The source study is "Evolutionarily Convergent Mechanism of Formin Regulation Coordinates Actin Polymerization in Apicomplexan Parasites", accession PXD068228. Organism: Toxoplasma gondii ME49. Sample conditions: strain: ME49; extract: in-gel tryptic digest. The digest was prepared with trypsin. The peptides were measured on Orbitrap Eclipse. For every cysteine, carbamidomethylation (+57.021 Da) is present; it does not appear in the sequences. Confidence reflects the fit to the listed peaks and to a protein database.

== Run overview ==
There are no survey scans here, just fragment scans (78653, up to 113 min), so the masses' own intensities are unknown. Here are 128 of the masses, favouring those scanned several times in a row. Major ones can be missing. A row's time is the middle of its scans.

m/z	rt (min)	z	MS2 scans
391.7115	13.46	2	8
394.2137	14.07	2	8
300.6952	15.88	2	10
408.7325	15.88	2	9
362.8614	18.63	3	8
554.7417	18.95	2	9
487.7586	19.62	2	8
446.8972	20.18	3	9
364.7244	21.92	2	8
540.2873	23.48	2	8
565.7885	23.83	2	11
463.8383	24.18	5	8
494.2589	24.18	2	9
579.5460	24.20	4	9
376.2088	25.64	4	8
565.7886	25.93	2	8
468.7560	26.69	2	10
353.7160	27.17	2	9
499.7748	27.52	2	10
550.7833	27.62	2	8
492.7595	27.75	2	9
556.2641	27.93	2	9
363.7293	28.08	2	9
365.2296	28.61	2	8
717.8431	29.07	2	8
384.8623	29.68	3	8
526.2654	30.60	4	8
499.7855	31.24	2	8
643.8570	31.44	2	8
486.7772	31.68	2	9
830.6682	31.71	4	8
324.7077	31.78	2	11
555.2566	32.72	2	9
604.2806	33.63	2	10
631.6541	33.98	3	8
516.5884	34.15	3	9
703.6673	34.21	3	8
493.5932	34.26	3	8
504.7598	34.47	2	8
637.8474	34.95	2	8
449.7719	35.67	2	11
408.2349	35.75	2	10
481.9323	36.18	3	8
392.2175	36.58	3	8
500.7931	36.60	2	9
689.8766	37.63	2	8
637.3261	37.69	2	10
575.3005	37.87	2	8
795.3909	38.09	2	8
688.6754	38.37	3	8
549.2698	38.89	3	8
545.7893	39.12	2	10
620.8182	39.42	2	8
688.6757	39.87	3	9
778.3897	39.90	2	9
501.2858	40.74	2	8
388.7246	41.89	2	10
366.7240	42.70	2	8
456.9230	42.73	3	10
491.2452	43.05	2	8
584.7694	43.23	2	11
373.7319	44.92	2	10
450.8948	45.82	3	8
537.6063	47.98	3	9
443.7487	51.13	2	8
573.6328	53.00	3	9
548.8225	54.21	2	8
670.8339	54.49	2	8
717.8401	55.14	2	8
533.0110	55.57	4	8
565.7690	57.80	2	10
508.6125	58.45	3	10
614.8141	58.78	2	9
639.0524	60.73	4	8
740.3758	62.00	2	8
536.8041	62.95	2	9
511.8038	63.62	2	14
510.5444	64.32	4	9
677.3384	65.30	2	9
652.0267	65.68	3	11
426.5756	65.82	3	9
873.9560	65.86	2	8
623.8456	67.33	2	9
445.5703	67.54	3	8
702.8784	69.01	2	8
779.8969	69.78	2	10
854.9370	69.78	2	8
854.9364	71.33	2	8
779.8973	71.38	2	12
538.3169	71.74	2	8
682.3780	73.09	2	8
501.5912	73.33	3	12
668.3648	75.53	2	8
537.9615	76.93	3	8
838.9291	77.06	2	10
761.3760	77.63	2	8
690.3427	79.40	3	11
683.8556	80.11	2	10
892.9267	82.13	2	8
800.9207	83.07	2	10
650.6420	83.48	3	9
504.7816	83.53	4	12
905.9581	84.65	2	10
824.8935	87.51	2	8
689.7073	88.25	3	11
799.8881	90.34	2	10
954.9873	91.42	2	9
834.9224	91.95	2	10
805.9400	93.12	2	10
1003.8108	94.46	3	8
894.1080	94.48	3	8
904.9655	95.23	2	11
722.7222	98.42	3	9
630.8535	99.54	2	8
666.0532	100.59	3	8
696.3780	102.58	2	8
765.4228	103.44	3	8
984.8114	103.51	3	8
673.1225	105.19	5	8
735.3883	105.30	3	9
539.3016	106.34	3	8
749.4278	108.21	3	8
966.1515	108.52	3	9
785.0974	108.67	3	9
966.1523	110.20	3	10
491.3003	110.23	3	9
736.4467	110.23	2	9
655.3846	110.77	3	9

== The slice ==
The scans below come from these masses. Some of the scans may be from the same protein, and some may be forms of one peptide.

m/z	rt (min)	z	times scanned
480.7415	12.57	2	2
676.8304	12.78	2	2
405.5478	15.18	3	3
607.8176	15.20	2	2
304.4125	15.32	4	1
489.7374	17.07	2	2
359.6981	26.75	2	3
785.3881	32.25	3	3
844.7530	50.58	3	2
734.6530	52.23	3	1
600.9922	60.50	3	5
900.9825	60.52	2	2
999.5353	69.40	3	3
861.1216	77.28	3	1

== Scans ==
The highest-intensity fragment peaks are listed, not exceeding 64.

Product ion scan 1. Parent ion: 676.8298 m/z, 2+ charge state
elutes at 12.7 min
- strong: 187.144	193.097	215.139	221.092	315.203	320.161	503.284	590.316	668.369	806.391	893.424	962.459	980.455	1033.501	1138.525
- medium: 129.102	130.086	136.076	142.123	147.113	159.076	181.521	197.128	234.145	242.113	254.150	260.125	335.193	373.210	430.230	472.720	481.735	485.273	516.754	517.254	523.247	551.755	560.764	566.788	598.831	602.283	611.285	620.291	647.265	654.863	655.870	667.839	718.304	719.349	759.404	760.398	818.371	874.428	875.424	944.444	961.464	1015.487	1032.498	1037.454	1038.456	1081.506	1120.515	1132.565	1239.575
Identified fragments: 147.113 is y1 +K | 234.145 is y2 +S | 335.193 is y3 +T | 503.284 is y5 +PA | 590.316 is y6 +S | 806.391 is y8 +SE | 893.424 is y9 +S | 980.455 is y10 +S | 1081.506 is y11 +T | 1138.525 is y12 +G | 1239.575 is y13 +T | 620.291 is y13(2+) | 215.139 is b2 +LT | 373.210 is b4 +GT | 129.102 is y1-18 | 130.086 is y1-17 | 485.273 is y5-18 | 1120.515 is y12-18 | 560.764 is y12-18(2+) | 611.285 is y13-18(2+) | 197.128 is b2-18 | 254.150 is b3-18 | 187.144 is a2 | 159.076 is internal-TG | 242.113 is internal-TGT-18 | 260.125 is internal-TGT
Candidate: LTGTSSSESPATSK (near certain, 99%)
From: Uncharacterized protein (TGME49_250820, A0A125YIE5)
Further peaks fit a co-eluting peptide: GYVASDSKNDPAK (2+), giving 221.092 is b2 | 315.203 is y3 | 320.161 is b3 | 430.230 is y4 | 759.404 is y7 | 874.428 is y8 | 961.464 is y9 | 1032.498 is y10 | 1037.454 is b10

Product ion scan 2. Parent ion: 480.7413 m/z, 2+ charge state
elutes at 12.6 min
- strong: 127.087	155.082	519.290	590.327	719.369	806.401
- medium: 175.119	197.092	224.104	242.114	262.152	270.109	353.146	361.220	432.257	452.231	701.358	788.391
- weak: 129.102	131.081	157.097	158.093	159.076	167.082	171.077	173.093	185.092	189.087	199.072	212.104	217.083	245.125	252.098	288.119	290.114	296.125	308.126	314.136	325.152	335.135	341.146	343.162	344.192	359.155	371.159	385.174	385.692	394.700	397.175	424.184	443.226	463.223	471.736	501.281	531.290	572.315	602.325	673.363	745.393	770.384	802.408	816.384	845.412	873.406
Identified fragments: 175.119 is y1 +R | 262.152 is y2 +S | 361.220 is y3 +V | 432.257 is y4 +A | 519.290 is y5 +S | 590.327 is y6 +A | 719.369 is y7 +E | 806.401 is y8 +S | 452.231 is y9(2+) +P | 155.082 is b2 +GP | 242.114 is b3 +S | 371.159 is b4 +E | 158.093 is y1-17 | 245.125 is y2-17 | 344.192 is y3-17 | 501.281 is y5-18 | 572.315 is y6-18 | 701.358 is y7-18 | 788.391 is y8-18 | 394.700 is y8-18(2+) | 443.226 is y9-18(2+) | 224.104 is b3-18 | 353.146 is b4-18 | 424.184 is b5-18 | 127.087 is a2 | 343.162 is a4 | 471.736 is prec-18(2+) | 131.081 is internal-AS-28 | 157.097 is internal-PS-28 | 159.076 is internal-AS | 167.082 is internal-PS-18 | 185.092 is internal-PS | 189.087 is internal-SE-28 | 199.072 is internal-SE-18 | 217.083 is internal-SE | 270.109 is internal-SEA-18 | 288.119 is internal-SEA | 296.125 is internal-PSE-18 | 314.136 is internal-PSE | 359.155 is internal-EASA | 385.174 is internal-PSEA
Candidate: GPSEASAVSR (near certain, 99%)
From: Uncharacterized protein (TGME49_250820, A0A125YIE5)

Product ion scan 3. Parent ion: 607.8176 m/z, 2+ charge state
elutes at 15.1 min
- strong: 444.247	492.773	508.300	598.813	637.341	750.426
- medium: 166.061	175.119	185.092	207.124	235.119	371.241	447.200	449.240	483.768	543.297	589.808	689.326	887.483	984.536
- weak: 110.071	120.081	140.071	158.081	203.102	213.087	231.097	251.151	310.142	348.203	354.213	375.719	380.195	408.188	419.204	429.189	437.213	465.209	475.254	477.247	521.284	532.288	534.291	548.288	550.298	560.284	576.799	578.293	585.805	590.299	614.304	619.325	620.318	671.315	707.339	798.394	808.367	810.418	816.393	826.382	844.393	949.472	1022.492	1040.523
Identified fragments: 175.119 is y1 +R | 371.241 is y3 +PV | 508.300 is y4 +H | 637.341 is y5 +E | 750.426 is y6 +L | 375.719 is y6(2+) | 887.483 is y7 +H | 444.247 is y7(2+) | 984.536 is y8 +P | 492.773 is y8(2+) | 543.297 is y9(2+) +T | 231.097 is b2 +ET | 465.209 is b4 +PH | 578.293 is b5 +L | 707.339 is b6 +E | 844.393 is b7 +H | 1040.523 is b9 +PV | 354.213 is y3-17 | 620.318 is y5-17 | 483.768 is y8-18(2+) | 534.291 is y9-18(2+) | 213.087 is b2-18 | 310.142 is b3-18 | 447.200 is b4-18 | 560.284 is b5-18 | 689.326 is b6-18 | 826.382 is b7-18 | 203.102 is a2 | 437.213 is a4 | 550.298 is a5 | 598.813 is prec-18(2+) | 207.124 is internal-PH-28 | 235.119 is internal-PH | 251.151 is internal-HL | 348.203 is internal-PHL | 380.195 is internal-HLE | 477.247 is internal-PHLE | 614.304 is internal-PHLEH | 110.071 is H immonium
Candidate: ETPHLEHPVR (near certain, 99%)
From: Uncharacterized protein (TGME49_250820, A0A125YIE5)

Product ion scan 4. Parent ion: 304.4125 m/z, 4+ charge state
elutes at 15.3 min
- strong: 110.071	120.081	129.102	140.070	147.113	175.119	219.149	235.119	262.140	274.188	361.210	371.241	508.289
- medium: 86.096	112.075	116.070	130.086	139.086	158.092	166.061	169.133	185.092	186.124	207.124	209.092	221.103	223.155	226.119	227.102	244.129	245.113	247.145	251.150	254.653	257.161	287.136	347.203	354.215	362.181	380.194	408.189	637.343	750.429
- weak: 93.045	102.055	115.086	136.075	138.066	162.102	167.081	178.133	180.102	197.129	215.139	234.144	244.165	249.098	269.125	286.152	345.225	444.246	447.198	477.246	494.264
The same neutral mass as scan 3, in a different charge state and at about the same time. Shared peaks include scan 3's y1, y3, y5, y6 and y7(2+).
Identified fragments: 175.119 is y1 +R | 274.188 is y2 +V | 371.241 is y3 +P | 186.124 is y3(2+) | 254.653 is y4(2+) +H | 637.343 is y5 +E | 750.429 is y6 +L | 444.246 is y7(2+) +H | 158.092 is y1-17 | 257.161 is y2-17 | 354.215 is y3-17 | 447.198 is b4-18 | 102.055 is a1 | 362.181 is internal-HLE-18 | 380.194 is internal-HLE | 477.246 is internal-PHLE | 86.096 is L/I immonium | 110.071 is H immonium
Candidate: ETPHLEHPVR (near certain, 99%)
From: Uncharacterized protein (TGME49_250820, A0A125YIE5)

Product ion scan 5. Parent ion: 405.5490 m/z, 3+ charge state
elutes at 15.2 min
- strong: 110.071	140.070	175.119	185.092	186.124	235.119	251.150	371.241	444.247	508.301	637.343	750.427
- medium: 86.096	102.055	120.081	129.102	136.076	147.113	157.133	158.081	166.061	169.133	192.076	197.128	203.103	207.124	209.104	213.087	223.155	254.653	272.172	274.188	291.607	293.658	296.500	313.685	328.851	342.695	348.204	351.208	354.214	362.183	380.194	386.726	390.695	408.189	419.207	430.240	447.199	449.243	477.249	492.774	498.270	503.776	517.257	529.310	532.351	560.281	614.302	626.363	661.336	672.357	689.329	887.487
Same neutral mass as scan 4, in a different charge state and at about the same time. The peaks in common include that scan's y1, y2, y3, y3(2+), y4(2+), y5, y6 and y7(2+).
Identified fragments: 175.119 is y1 +R | 274.188 is y2 +V | 371.241 is y3 +P | 186.124 is y3(2+) | 508.301 is y4 +H | 254.653 is y4(2+) | 637.343 is y5 +E | 750.427 is y6 +L | 887.487 is y7 +H | 444.247 is y7(2+) | 296.500 is y7(3+) | 492.774 is y8(2+) +P | 328.851 is y8(3+) | 354.214 is y3-17 | 213.087 is b2-18 | 447.199 is b4-18 | 560.281 is b5-18 | 689.329 is b6-18 | 102.055 is a1 | 203.103 is a2 | 169.133 is internal-PV-28 | 197.128 is internal-PV | 207.124 is internal-PH-28 | 223.155 is internal-HL-28 | 235.119 is internal-PH | 251.150 is internal-HL | 348.204 is internal-PHL | 362.183 is internal-HLE-18 | 380.194 is internal-HLE | 477.249 is internal-PHLE | 517.257 is internal-HLEH | 614.302 is internal-PHLEH | 86.096 is L/I immonium | 110.071 is H immonium
Candidate: ETPHLEHPVR (near certain, 99%)
From: Uncharacterized protein (TGME49_250820, A0A125YIE5)

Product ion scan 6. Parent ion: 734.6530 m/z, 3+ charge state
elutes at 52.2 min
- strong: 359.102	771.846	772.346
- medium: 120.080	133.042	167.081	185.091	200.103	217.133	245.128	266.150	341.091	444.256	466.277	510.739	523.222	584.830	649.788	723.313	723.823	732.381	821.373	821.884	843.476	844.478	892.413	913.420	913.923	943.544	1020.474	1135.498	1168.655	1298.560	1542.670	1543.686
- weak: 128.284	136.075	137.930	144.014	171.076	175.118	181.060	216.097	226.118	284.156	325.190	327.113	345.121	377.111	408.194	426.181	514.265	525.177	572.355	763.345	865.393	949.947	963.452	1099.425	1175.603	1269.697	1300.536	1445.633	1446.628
Identified fragments: 175.118 is y1 +R | 444.256 is y4 +PTA | 572.355 is y5 +K | 732.381 is y6 +C | 892.413 is y7 +C | 963.452 is y8 +A | 1020.474 is y9 +G | 510.739 is y9(2+) | 1135.498 is y10 +D | 1298.560 is y11 +Y | 649.788 is y11(2+) | 1445.633 is y12 +F | 723.313 is y12(2+) | 1542.670 is y13 +P | 771.846 is y13(2+) | 821.373 is y14(2+) +V | 913.420 is y16(2+) +PS | 377.111 is b3 +ESC | 763.345 is y13-17(2+) | 359.102 is b3-18 | 167.081 is internal-PS-18 | 185.091 is internal-PS | 217.133 is internal-PF-28 | 245.128 is internal-PF | 327.113 is internal-SCP-18 | 345.121 is internal-SCP | 408.194 is internal-PFY | 523.222 is internal-PFYD | 120.080 is F immonium | 133.042 is C(cam) immonium | 136.075 is Y immonium | 772.346 is y13(2+) iso1 | 913.923 is y16(2+) iso1 | 1446.628 is y12 iso1 | 1543.686 is y13 iso1
Candidate: ESCPSVPFYDGACCKPTAR (near certain, 99%)
From: Uncharacterized protein (TGME49_250820, A0A125YIE5)

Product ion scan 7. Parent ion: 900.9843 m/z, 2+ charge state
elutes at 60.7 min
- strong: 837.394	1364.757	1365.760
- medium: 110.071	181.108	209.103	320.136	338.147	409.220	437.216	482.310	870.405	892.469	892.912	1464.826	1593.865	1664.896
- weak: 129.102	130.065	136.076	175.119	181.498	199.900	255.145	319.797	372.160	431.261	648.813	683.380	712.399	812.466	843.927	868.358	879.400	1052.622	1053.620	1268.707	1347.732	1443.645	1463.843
Identified fragments: 175.119 is y1 +R | 482.310 is y4 +PIP | 712.399 is y6 +TE | 1052.622 is y10 | 1364.757 is y14 | 209.103 is b2 +HA | 338.147 is b3 +E | 437.216 is b4 +V | 255.145 is y2-17 | 1347.732 is y14-17 | 320.136 is b3-18 | 181.108 is a2 | 409.220 is a4 | 892.469 is prec-17(2+) | 110.071 is H immonium
Candidate: HAEVPSGAGALVTEPIPR (very likely, 90%)
From: Uncharacterized protein (TGME49_250820, A0A125YIE5)

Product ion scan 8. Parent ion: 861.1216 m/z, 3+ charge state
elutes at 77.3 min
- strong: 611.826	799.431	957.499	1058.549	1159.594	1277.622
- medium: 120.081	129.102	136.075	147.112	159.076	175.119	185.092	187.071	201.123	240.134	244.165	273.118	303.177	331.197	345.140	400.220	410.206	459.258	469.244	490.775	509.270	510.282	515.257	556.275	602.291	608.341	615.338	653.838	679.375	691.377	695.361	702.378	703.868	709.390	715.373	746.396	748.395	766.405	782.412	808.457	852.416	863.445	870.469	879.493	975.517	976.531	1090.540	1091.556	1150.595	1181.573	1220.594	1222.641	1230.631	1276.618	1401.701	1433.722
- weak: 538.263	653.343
Identified fragments: 147.112 is y1 +K | 244.165 is y2 +P | 331.197 is y3 +S | 459.258 is y4 +Q | 702.378 is y7 +SGV | 799.431 is y8 +P | 400.220 is y8(2+) | 870.469 is y9 +A | 957.499 is y10 +S | 1058.549 is y11 +T | 1159.594 is y12 +T | 1230.631 is y13 +A | 1401.701 is y15 +GN | 201.123 is b2 +LS | 709.390 is b8 | 808.457 is b9 +V | 879.493 is b10 +A | 129.102 is y1-18 | 691.377 is b8-18 | 159.076 is internal-AS | 185.092 is internal-SP | 273.118 is internal-TGN | 410.206 is internal-PPSGA | 509.270 is internal-PPSGAV | 556.275 is internal-PSGVQS
Candidate: LSPPSGAVVASLTGNATTSAPSGVQSPK (near certain, 99%)
From: Uncharacterized protein (TGME49_250820, A0A125YIE5)

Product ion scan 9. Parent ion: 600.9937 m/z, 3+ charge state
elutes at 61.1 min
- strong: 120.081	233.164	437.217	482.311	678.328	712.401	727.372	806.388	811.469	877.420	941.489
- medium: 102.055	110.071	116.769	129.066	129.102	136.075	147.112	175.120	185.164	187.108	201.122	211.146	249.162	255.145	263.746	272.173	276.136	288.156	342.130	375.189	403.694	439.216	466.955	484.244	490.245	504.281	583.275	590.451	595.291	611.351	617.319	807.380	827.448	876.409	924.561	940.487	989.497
The same neutral mass as scan 7, at another charge and at about the same time. Shared peaks include scan 7's b4, y1, y4 and y6.
Identified fragments: 175.120 is y1 +R | 272.173 is y2 +P | 482.311 is y4 +PI | 611.351 is y5 +E | 712.401 is y6 +T | 811.469 is y7 +V | 924.561 is y8 +L | 437.217 is b4 | 678.328 is b7 +PSG | 375.189 is b8(2+) +A | 806.388 is b9 +G | 403.694 is b9(2+) | 877.420 is b10 +A | 439.216 is b10(2+) | 255.145 is y2-17 | 129.066 is internal-GA | 201.122 is internal-VT | 211.146 is internal-PI | 102.055 is E immonium | 110.071 is H immonium
Candidate: HAEVPSGAGALVTEPIPR (near certain, 99%)
From: Uncharacterized protein (TGME49_250820, A0A125YIE5)

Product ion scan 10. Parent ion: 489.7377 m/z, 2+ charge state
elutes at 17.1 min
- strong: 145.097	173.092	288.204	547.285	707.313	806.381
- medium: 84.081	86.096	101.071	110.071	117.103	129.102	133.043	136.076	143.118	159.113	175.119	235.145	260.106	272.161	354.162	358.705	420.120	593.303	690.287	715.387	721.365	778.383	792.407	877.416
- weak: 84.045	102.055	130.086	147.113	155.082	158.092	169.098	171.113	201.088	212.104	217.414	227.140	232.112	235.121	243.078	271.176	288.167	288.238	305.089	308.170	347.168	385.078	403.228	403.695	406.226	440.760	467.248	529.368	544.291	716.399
Identified fragments: 175.119 is y1 +R | 288.204 is y2 +L | 403.228 is y3 +D | 547.285 is y5 +GS | 707.313 is y6 +C | 354.162 is y6(2+) | 806.381 is y7 +V | 403.695 is y7(2+) | 877.416 is y8 +A | 173.092 is b2 +TA | 272.161 is b3 +V | 158.092 is y1-17 | 271.176 is y2-17 | 690.287 is y6-17 | 155.082 is b2-18 | 145.097 is a2 | 143.118 is internal-AV-28 | 171.113 is internal-AV | 232.112 is internal-VC-28 | 260.106 is internal-VC | 305.089 is internal-CGS | 420.120 is internal-CGSD | 86.096 is L/I immonium | 133.043 is C(cam) immonium
Candidate: TAVCGSDLR (near certain, 99%)
From: Uncharacterized protein (TGME49_250820, A0A125YIE5)

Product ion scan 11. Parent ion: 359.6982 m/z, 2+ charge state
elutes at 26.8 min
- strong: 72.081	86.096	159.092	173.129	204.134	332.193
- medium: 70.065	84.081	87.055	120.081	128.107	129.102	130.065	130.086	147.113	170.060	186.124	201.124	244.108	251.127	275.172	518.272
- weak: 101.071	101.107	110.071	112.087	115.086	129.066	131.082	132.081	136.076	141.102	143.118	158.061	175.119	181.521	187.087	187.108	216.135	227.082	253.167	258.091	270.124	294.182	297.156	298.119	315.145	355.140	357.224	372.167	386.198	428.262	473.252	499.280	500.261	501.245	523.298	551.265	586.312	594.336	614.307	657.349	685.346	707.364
Identified fragments: 147.113 is y1 +K | 204.134 is y2 +G | 275.172 is y3 +A | 332.193 is y4 +G | 518.272 is y5 +W | 201.124 is b2 +SL | 129.102 is y1-18 | 130.086 is y1-17 | 186.124 is y2-18 | 187.108 is y2-17 | 501.245 is y5-17 | 251.127 is y5-17(2+) | 173.129 is a2 | 101.071 is internal-GA-28 | 129.066 is internal-GA | 244.108 is internal-WG | 315.145 is internal-WGA | 372.167 is internal-WGAG | 84.081 is K-17 immonium | 86.096 is L/I immonium | 101.107 is K immonium | 159.092 is W immonium
Candidate: SLWGAGK (near certain, 99%)
From: Uncharacterized protein (TGME49_250820, A0A125YIE5)

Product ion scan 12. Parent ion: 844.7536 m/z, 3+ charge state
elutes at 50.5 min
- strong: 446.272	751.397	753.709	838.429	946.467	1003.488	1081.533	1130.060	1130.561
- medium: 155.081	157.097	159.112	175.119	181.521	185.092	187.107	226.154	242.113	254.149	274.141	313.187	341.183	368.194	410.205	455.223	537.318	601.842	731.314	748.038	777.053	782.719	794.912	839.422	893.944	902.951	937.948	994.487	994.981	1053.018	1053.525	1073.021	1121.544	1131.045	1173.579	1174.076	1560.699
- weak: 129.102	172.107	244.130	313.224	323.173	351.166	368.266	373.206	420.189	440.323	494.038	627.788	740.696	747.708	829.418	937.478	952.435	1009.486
Identified fragments: 175.119 is y1 +R | 446.272 is y4 +GLT | 537.318 is y9(2+) | 601.842 is y10(2+) +E | 751.397 is y13(2+) +PSD | 794.912 is y14(2+) +S | 838.429 is y15(2+) +S | 902.951 is y16(2+) +E | 946.467 is y17(2+) +S | 1003.488 is y18(2+) +N | 1053.018 is y19(2+) +V | 1081.533 is y20(2+) +G | 1130.060 is y21(2+) +P | 753.709 is y21(3+) | 1173.579 is y22(2+) +S | 782.719 is y22(3+) | 187.107 is b2 +SV | 274.141 is b3 +S | 829.418 is y15-18(2+) | 893.944 is y16-18(2+) | 937.948 is y17-17(2+) | 994.487 is y18-18(2+) | 994.981 is y18-17(2+) | 1073.021 is y20-17(2+) | 1121.544 is y21-17(2+) | 410.205 is b5-18 | 159.112 is a2 | 129.102 is internal-GV-28 | 155.081 is internal-PG | 157.097 is internal-GV | 185.092 is internal-SP | 242.113 is internal-SPG | 254.149 is internal-PGV | 341.183 is internal-VSPG | 368.194 is internal-PGVN | 455.223 is internal-PGVNS | 1053.525 is y19(2+) iso1 | 1130.561 is y21(2+) iso1 | 1174.076 is y22(2+) iso1
Candidate: SVSPGVNSESSPSDELTK(+42.05)QDGLTR (very likely, 85%)
From: Uncharacterized protein (TGME49_250820, A0A125YIE5)

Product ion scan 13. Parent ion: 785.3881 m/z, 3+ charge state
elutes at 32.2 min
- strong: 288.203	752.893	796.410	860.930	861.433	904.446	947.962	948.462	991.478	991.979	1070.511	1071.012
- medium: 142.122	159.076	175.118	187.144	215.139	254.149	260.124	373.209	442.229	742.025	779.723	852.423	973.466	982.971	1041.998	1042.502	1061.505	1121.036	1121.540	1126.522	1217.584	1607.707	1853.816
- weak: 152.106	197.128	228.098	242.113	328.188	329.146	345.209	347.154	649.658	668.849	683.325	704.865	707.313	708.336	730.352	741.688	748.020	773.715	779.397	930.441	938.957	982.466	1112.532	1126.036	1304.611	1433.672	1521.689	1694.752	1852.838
Compared with scan 1, this peptide measures about 1001.50 Da heavier. Shared peaks include scan 1's b2 and b4. Moved by the same mass, divided by the ion's charge: that scan's y13(2+) to 1121.036 (y22(2+) here).
Identified fragments: 175.118 is y1 +R | 288.203 is y2 +L | 707.313 is y6 | 668.849 is y12(2+) | 752.893 is y14(2+) +PA | 796.410 is y15(2+) +S | 860.930 is y16(2+) +E | 947.962 is y18(2+) +SS | 991.478 is y19(2+) +S | 1041.998 is y20(2+) +T | 1070.511 is y21(2+) +G | 1121.036 is y22(2+) +T | 215.139 is b2 +LT | 373.209 is b4 +GT | 904.446 is b18(2+) | 852.423 is y16-17(2+) | 938.957 is y18-18(2+) | 982.466 is y19-18(2+) | 982.971 is y19-17(2+) | 1061.505 is y21-18(2+) | 1112.532 is y22-17(2+) | 197.128 is b2-18 | 254.149 is b3-18 | 442.229 is b5-18 | 187.144 is a2 | 159.076 is internal-TG | 242.113 is internal-TGT-18 | 260.124 is internal-TGT | 347.154 is internal-TGTS | 861.433 is y16(2+) iso1 | 948.462 is y18(2+) iso1 | 991.979 is y19(2+) iso1 | 1042.502 is y20(2+) iso1 | 1071.012 is y21(2+) iso1 | 1121.540 is y22(2+) iso1
Candidate: LTGTSSSESPATSK(+42.05)TAVCGSDLR (likely, 80%)
From: Uncharacterized protein (TGME49_250820, A0A125YIE5), if the peptide is right

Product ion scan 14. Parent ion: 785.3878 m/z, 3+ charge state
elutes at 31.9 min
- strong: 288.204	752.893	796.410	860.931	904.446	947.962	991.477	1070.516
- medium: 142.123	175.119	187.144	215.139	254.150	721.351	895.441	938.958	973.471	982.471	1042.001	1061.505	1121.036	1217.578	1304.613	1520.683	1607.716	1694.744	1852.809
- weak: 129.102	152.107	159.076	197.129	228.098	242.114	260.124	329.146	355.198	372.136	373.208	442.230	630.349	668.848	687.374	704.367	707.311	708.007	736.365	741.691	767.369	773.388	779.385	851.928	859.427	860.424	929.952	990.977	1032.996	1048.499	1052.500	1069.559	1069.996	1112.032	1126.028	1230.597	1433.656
Compared with scan 1, the neutral mass is about 1001.50 Da heavier. Shared peaks include scan 1's b2 and b4. Shifted by that mass, divided by the ion's charge: that scan's y13(2+) to 1121.036 (y22(2+) here).
Identified fragments: 175.119 is y1 +R | 288.204 is y2 +L | 707.311 is y6 | 668.848 is y12(2+) | 704.367 is y13(2+) +A | 752.893 is y14(2+) +P | 796.410 is y15(2+) +S | 860.931 is y16(2+) +E | 947.962 is y18(2+) +SS | 991.477 is y19(2+) +S | 1042.001 is y20(2+) +T | 1070.516 is y21(2+) +G | 1121.036 is y22(2+) +T | 215.139 is b2 +LT | 373.208 is b4 +GT | 904.446 is b18(2+) | 851.928 is y16-18(2+) | 938.958 is y18-18(2+) | 982.471 is y19-18(2+) | 1032.996 is y20-18(2+) | 1061.505 is y21-18(2+) | 1112.032 is y22-18(2+) | 197.129 is b2-18 | 254.150 is b3-18 | 355.198 is b4-18 | 442.230 is b5-18 | 895.441 is b18-18(2+) | 187.144 is a2 | 779.385 is prec-18(3+) | 159.076 is internal-TG | 242.114 is internal-TGT-18 | 260.124 is internal-TGT
Candidate: LTGTSSSESPATSK(+42.05)TAVCGSDLR (likely, 80%)
From: Uncharacterized protein (TGME49_250820, A0A125YIE5), if the peptide is right

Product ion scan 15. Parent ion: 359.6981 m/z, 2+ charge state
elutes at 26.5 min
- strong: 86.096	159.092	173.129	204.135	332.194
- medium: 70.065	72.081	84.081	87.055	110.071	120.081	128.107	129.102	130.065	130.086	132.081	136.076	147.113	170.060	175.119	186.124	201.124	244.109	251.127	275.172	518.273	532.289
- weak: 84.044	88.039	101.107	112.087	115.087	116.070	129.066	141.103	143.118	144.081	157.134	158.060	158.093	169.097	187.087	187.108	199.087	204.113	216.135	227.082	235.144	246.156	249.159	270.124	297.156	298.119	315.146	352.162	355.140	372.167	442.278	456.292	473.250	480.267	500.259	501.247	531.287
Same precursor as scan 11 and at about the same time. Shared peaks include scan 11's b2, y1, y2, y3, y4 and y5.
Identified fragments: 147.113 is y1 +K | 204.135 is y2 +G | 275.172 is y3 +A | 332.194 is y4 +G | 518.273 is y5 +W | 201.124 is b2 +SL | 129.102 is y1-18 | 130.086 is y1-17 | 186.124 is y2-18 | 187.108 is y2-17 | 501.247 is y5-17 | 251.127 is y5-17(2+) | 173.129 is a2 | 129.066 is internal-GA | 244.109 is internal-WG | 315.146 is internal-WGA | 372.167 is internal-WGAG | 84.081 is K-17 immonium | 86.096 is L/I immonium | 101.107 is K immonium | 159.092 is W immonium
Candidate: SLWGAGK (near certain, 99%)
From: Uncharacterized protein (TGME49_250820, A0A125YIE5)

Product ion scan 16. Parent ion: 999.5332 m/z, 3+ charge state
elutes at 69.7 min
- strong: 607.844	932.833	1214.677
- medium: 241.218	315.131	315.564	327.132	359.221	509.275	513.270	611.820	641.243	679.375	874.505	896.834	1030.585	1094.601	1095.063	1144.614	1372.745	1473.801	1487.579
Identified fragments: 874.505 is y8 | 1030.585 is y10 +GV | 1214.677 is y12 +PS | 607.844 is y12(2+) | 1372.745 is y14 +SA | 1473.801 is y15 +T | 1095.063 is y23(2+) | 1144.614 is y24(2+) +V | 932.833 is y30(3+) | 509.275 is internal-PPSGAV
Candidate: LSPPSGAVVASLTGNATTSAPSGVQSPK(+42.05)SGTK (long shot, 30%)
From: Uncharacterized protein (TGME49_250820, A0A125YIE5), if the peptide is right

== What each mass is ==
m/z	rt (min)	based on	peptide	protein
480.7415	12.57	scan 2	GPSEASAVSR	Uncharacterized protein (A0A125YIE5)
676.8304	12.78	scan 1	LTGTSSSESPATSK	Uncharacterized protein (A0A125YIE5)
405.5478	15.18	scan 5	ETPHLEHPVR	Uncharacterized protein (A0A125YIE5)
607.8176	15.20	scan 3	ETPHLEHPVR	Uncharacterized protein (A0A125YIE5)
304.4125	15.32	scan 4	ETPHLEHPVR	Uncharacterized protein (A0A125YIE5)
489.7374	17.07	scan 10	TAVCGSDLR	Uncharacterized protein (A0A125YIE5)
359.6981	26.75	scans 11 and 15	SLWGAGK	Uncharacterized protein (A0A125YIE5)
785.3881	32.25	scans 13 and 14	LTGTSSSESPATSK(+42.05)TAVCGSDLR (uncertain)	Uncharacterized protein (A0A125YIE5), if the peptide is right
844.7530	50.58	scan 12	SVSPGVNSESSPSDELTK(+42.05)QDGLTR	Uncharacterized protein (A0A125YIE5)
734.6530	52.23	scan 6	ESCPSVPFYDGACCKPTAR	Uncharacterized protein (A0A125YIE5)
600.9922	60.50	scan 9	HAEVPSGAGALVTEPIPR	Uncharacterized protein (A0A125YIE5)
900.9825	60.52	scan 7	HAEVPSGAGALVTEPIPR	Uncharacterized protein (A0A125YIE5)
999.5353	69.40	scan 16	LSPPSGAVVASLTGNATTSAPSGVQSPK(+42.05)SGTK (only a guess)	Uncharacterized protein (A0A125YIE5), if the peptide is right
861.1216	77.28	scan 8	LSPPSGAVVASLTGNATTSAPSGVQSPK	Uncharacterized protein (A0A125YIE5)

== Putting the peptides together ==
- Scans 1, 2, 3, 4, 5, 6, 7, 8, 9, 10, 11, 12 and 15: 9 peptides of Uncharacterized protein (TGME49_250820, A0A125YIE5). These scans cover residues 539-562, 591-623, 638-665, 749-755, 927-963 and 971-980 of its 1156 residues. Scans 13, 14 and 16 may belong here too.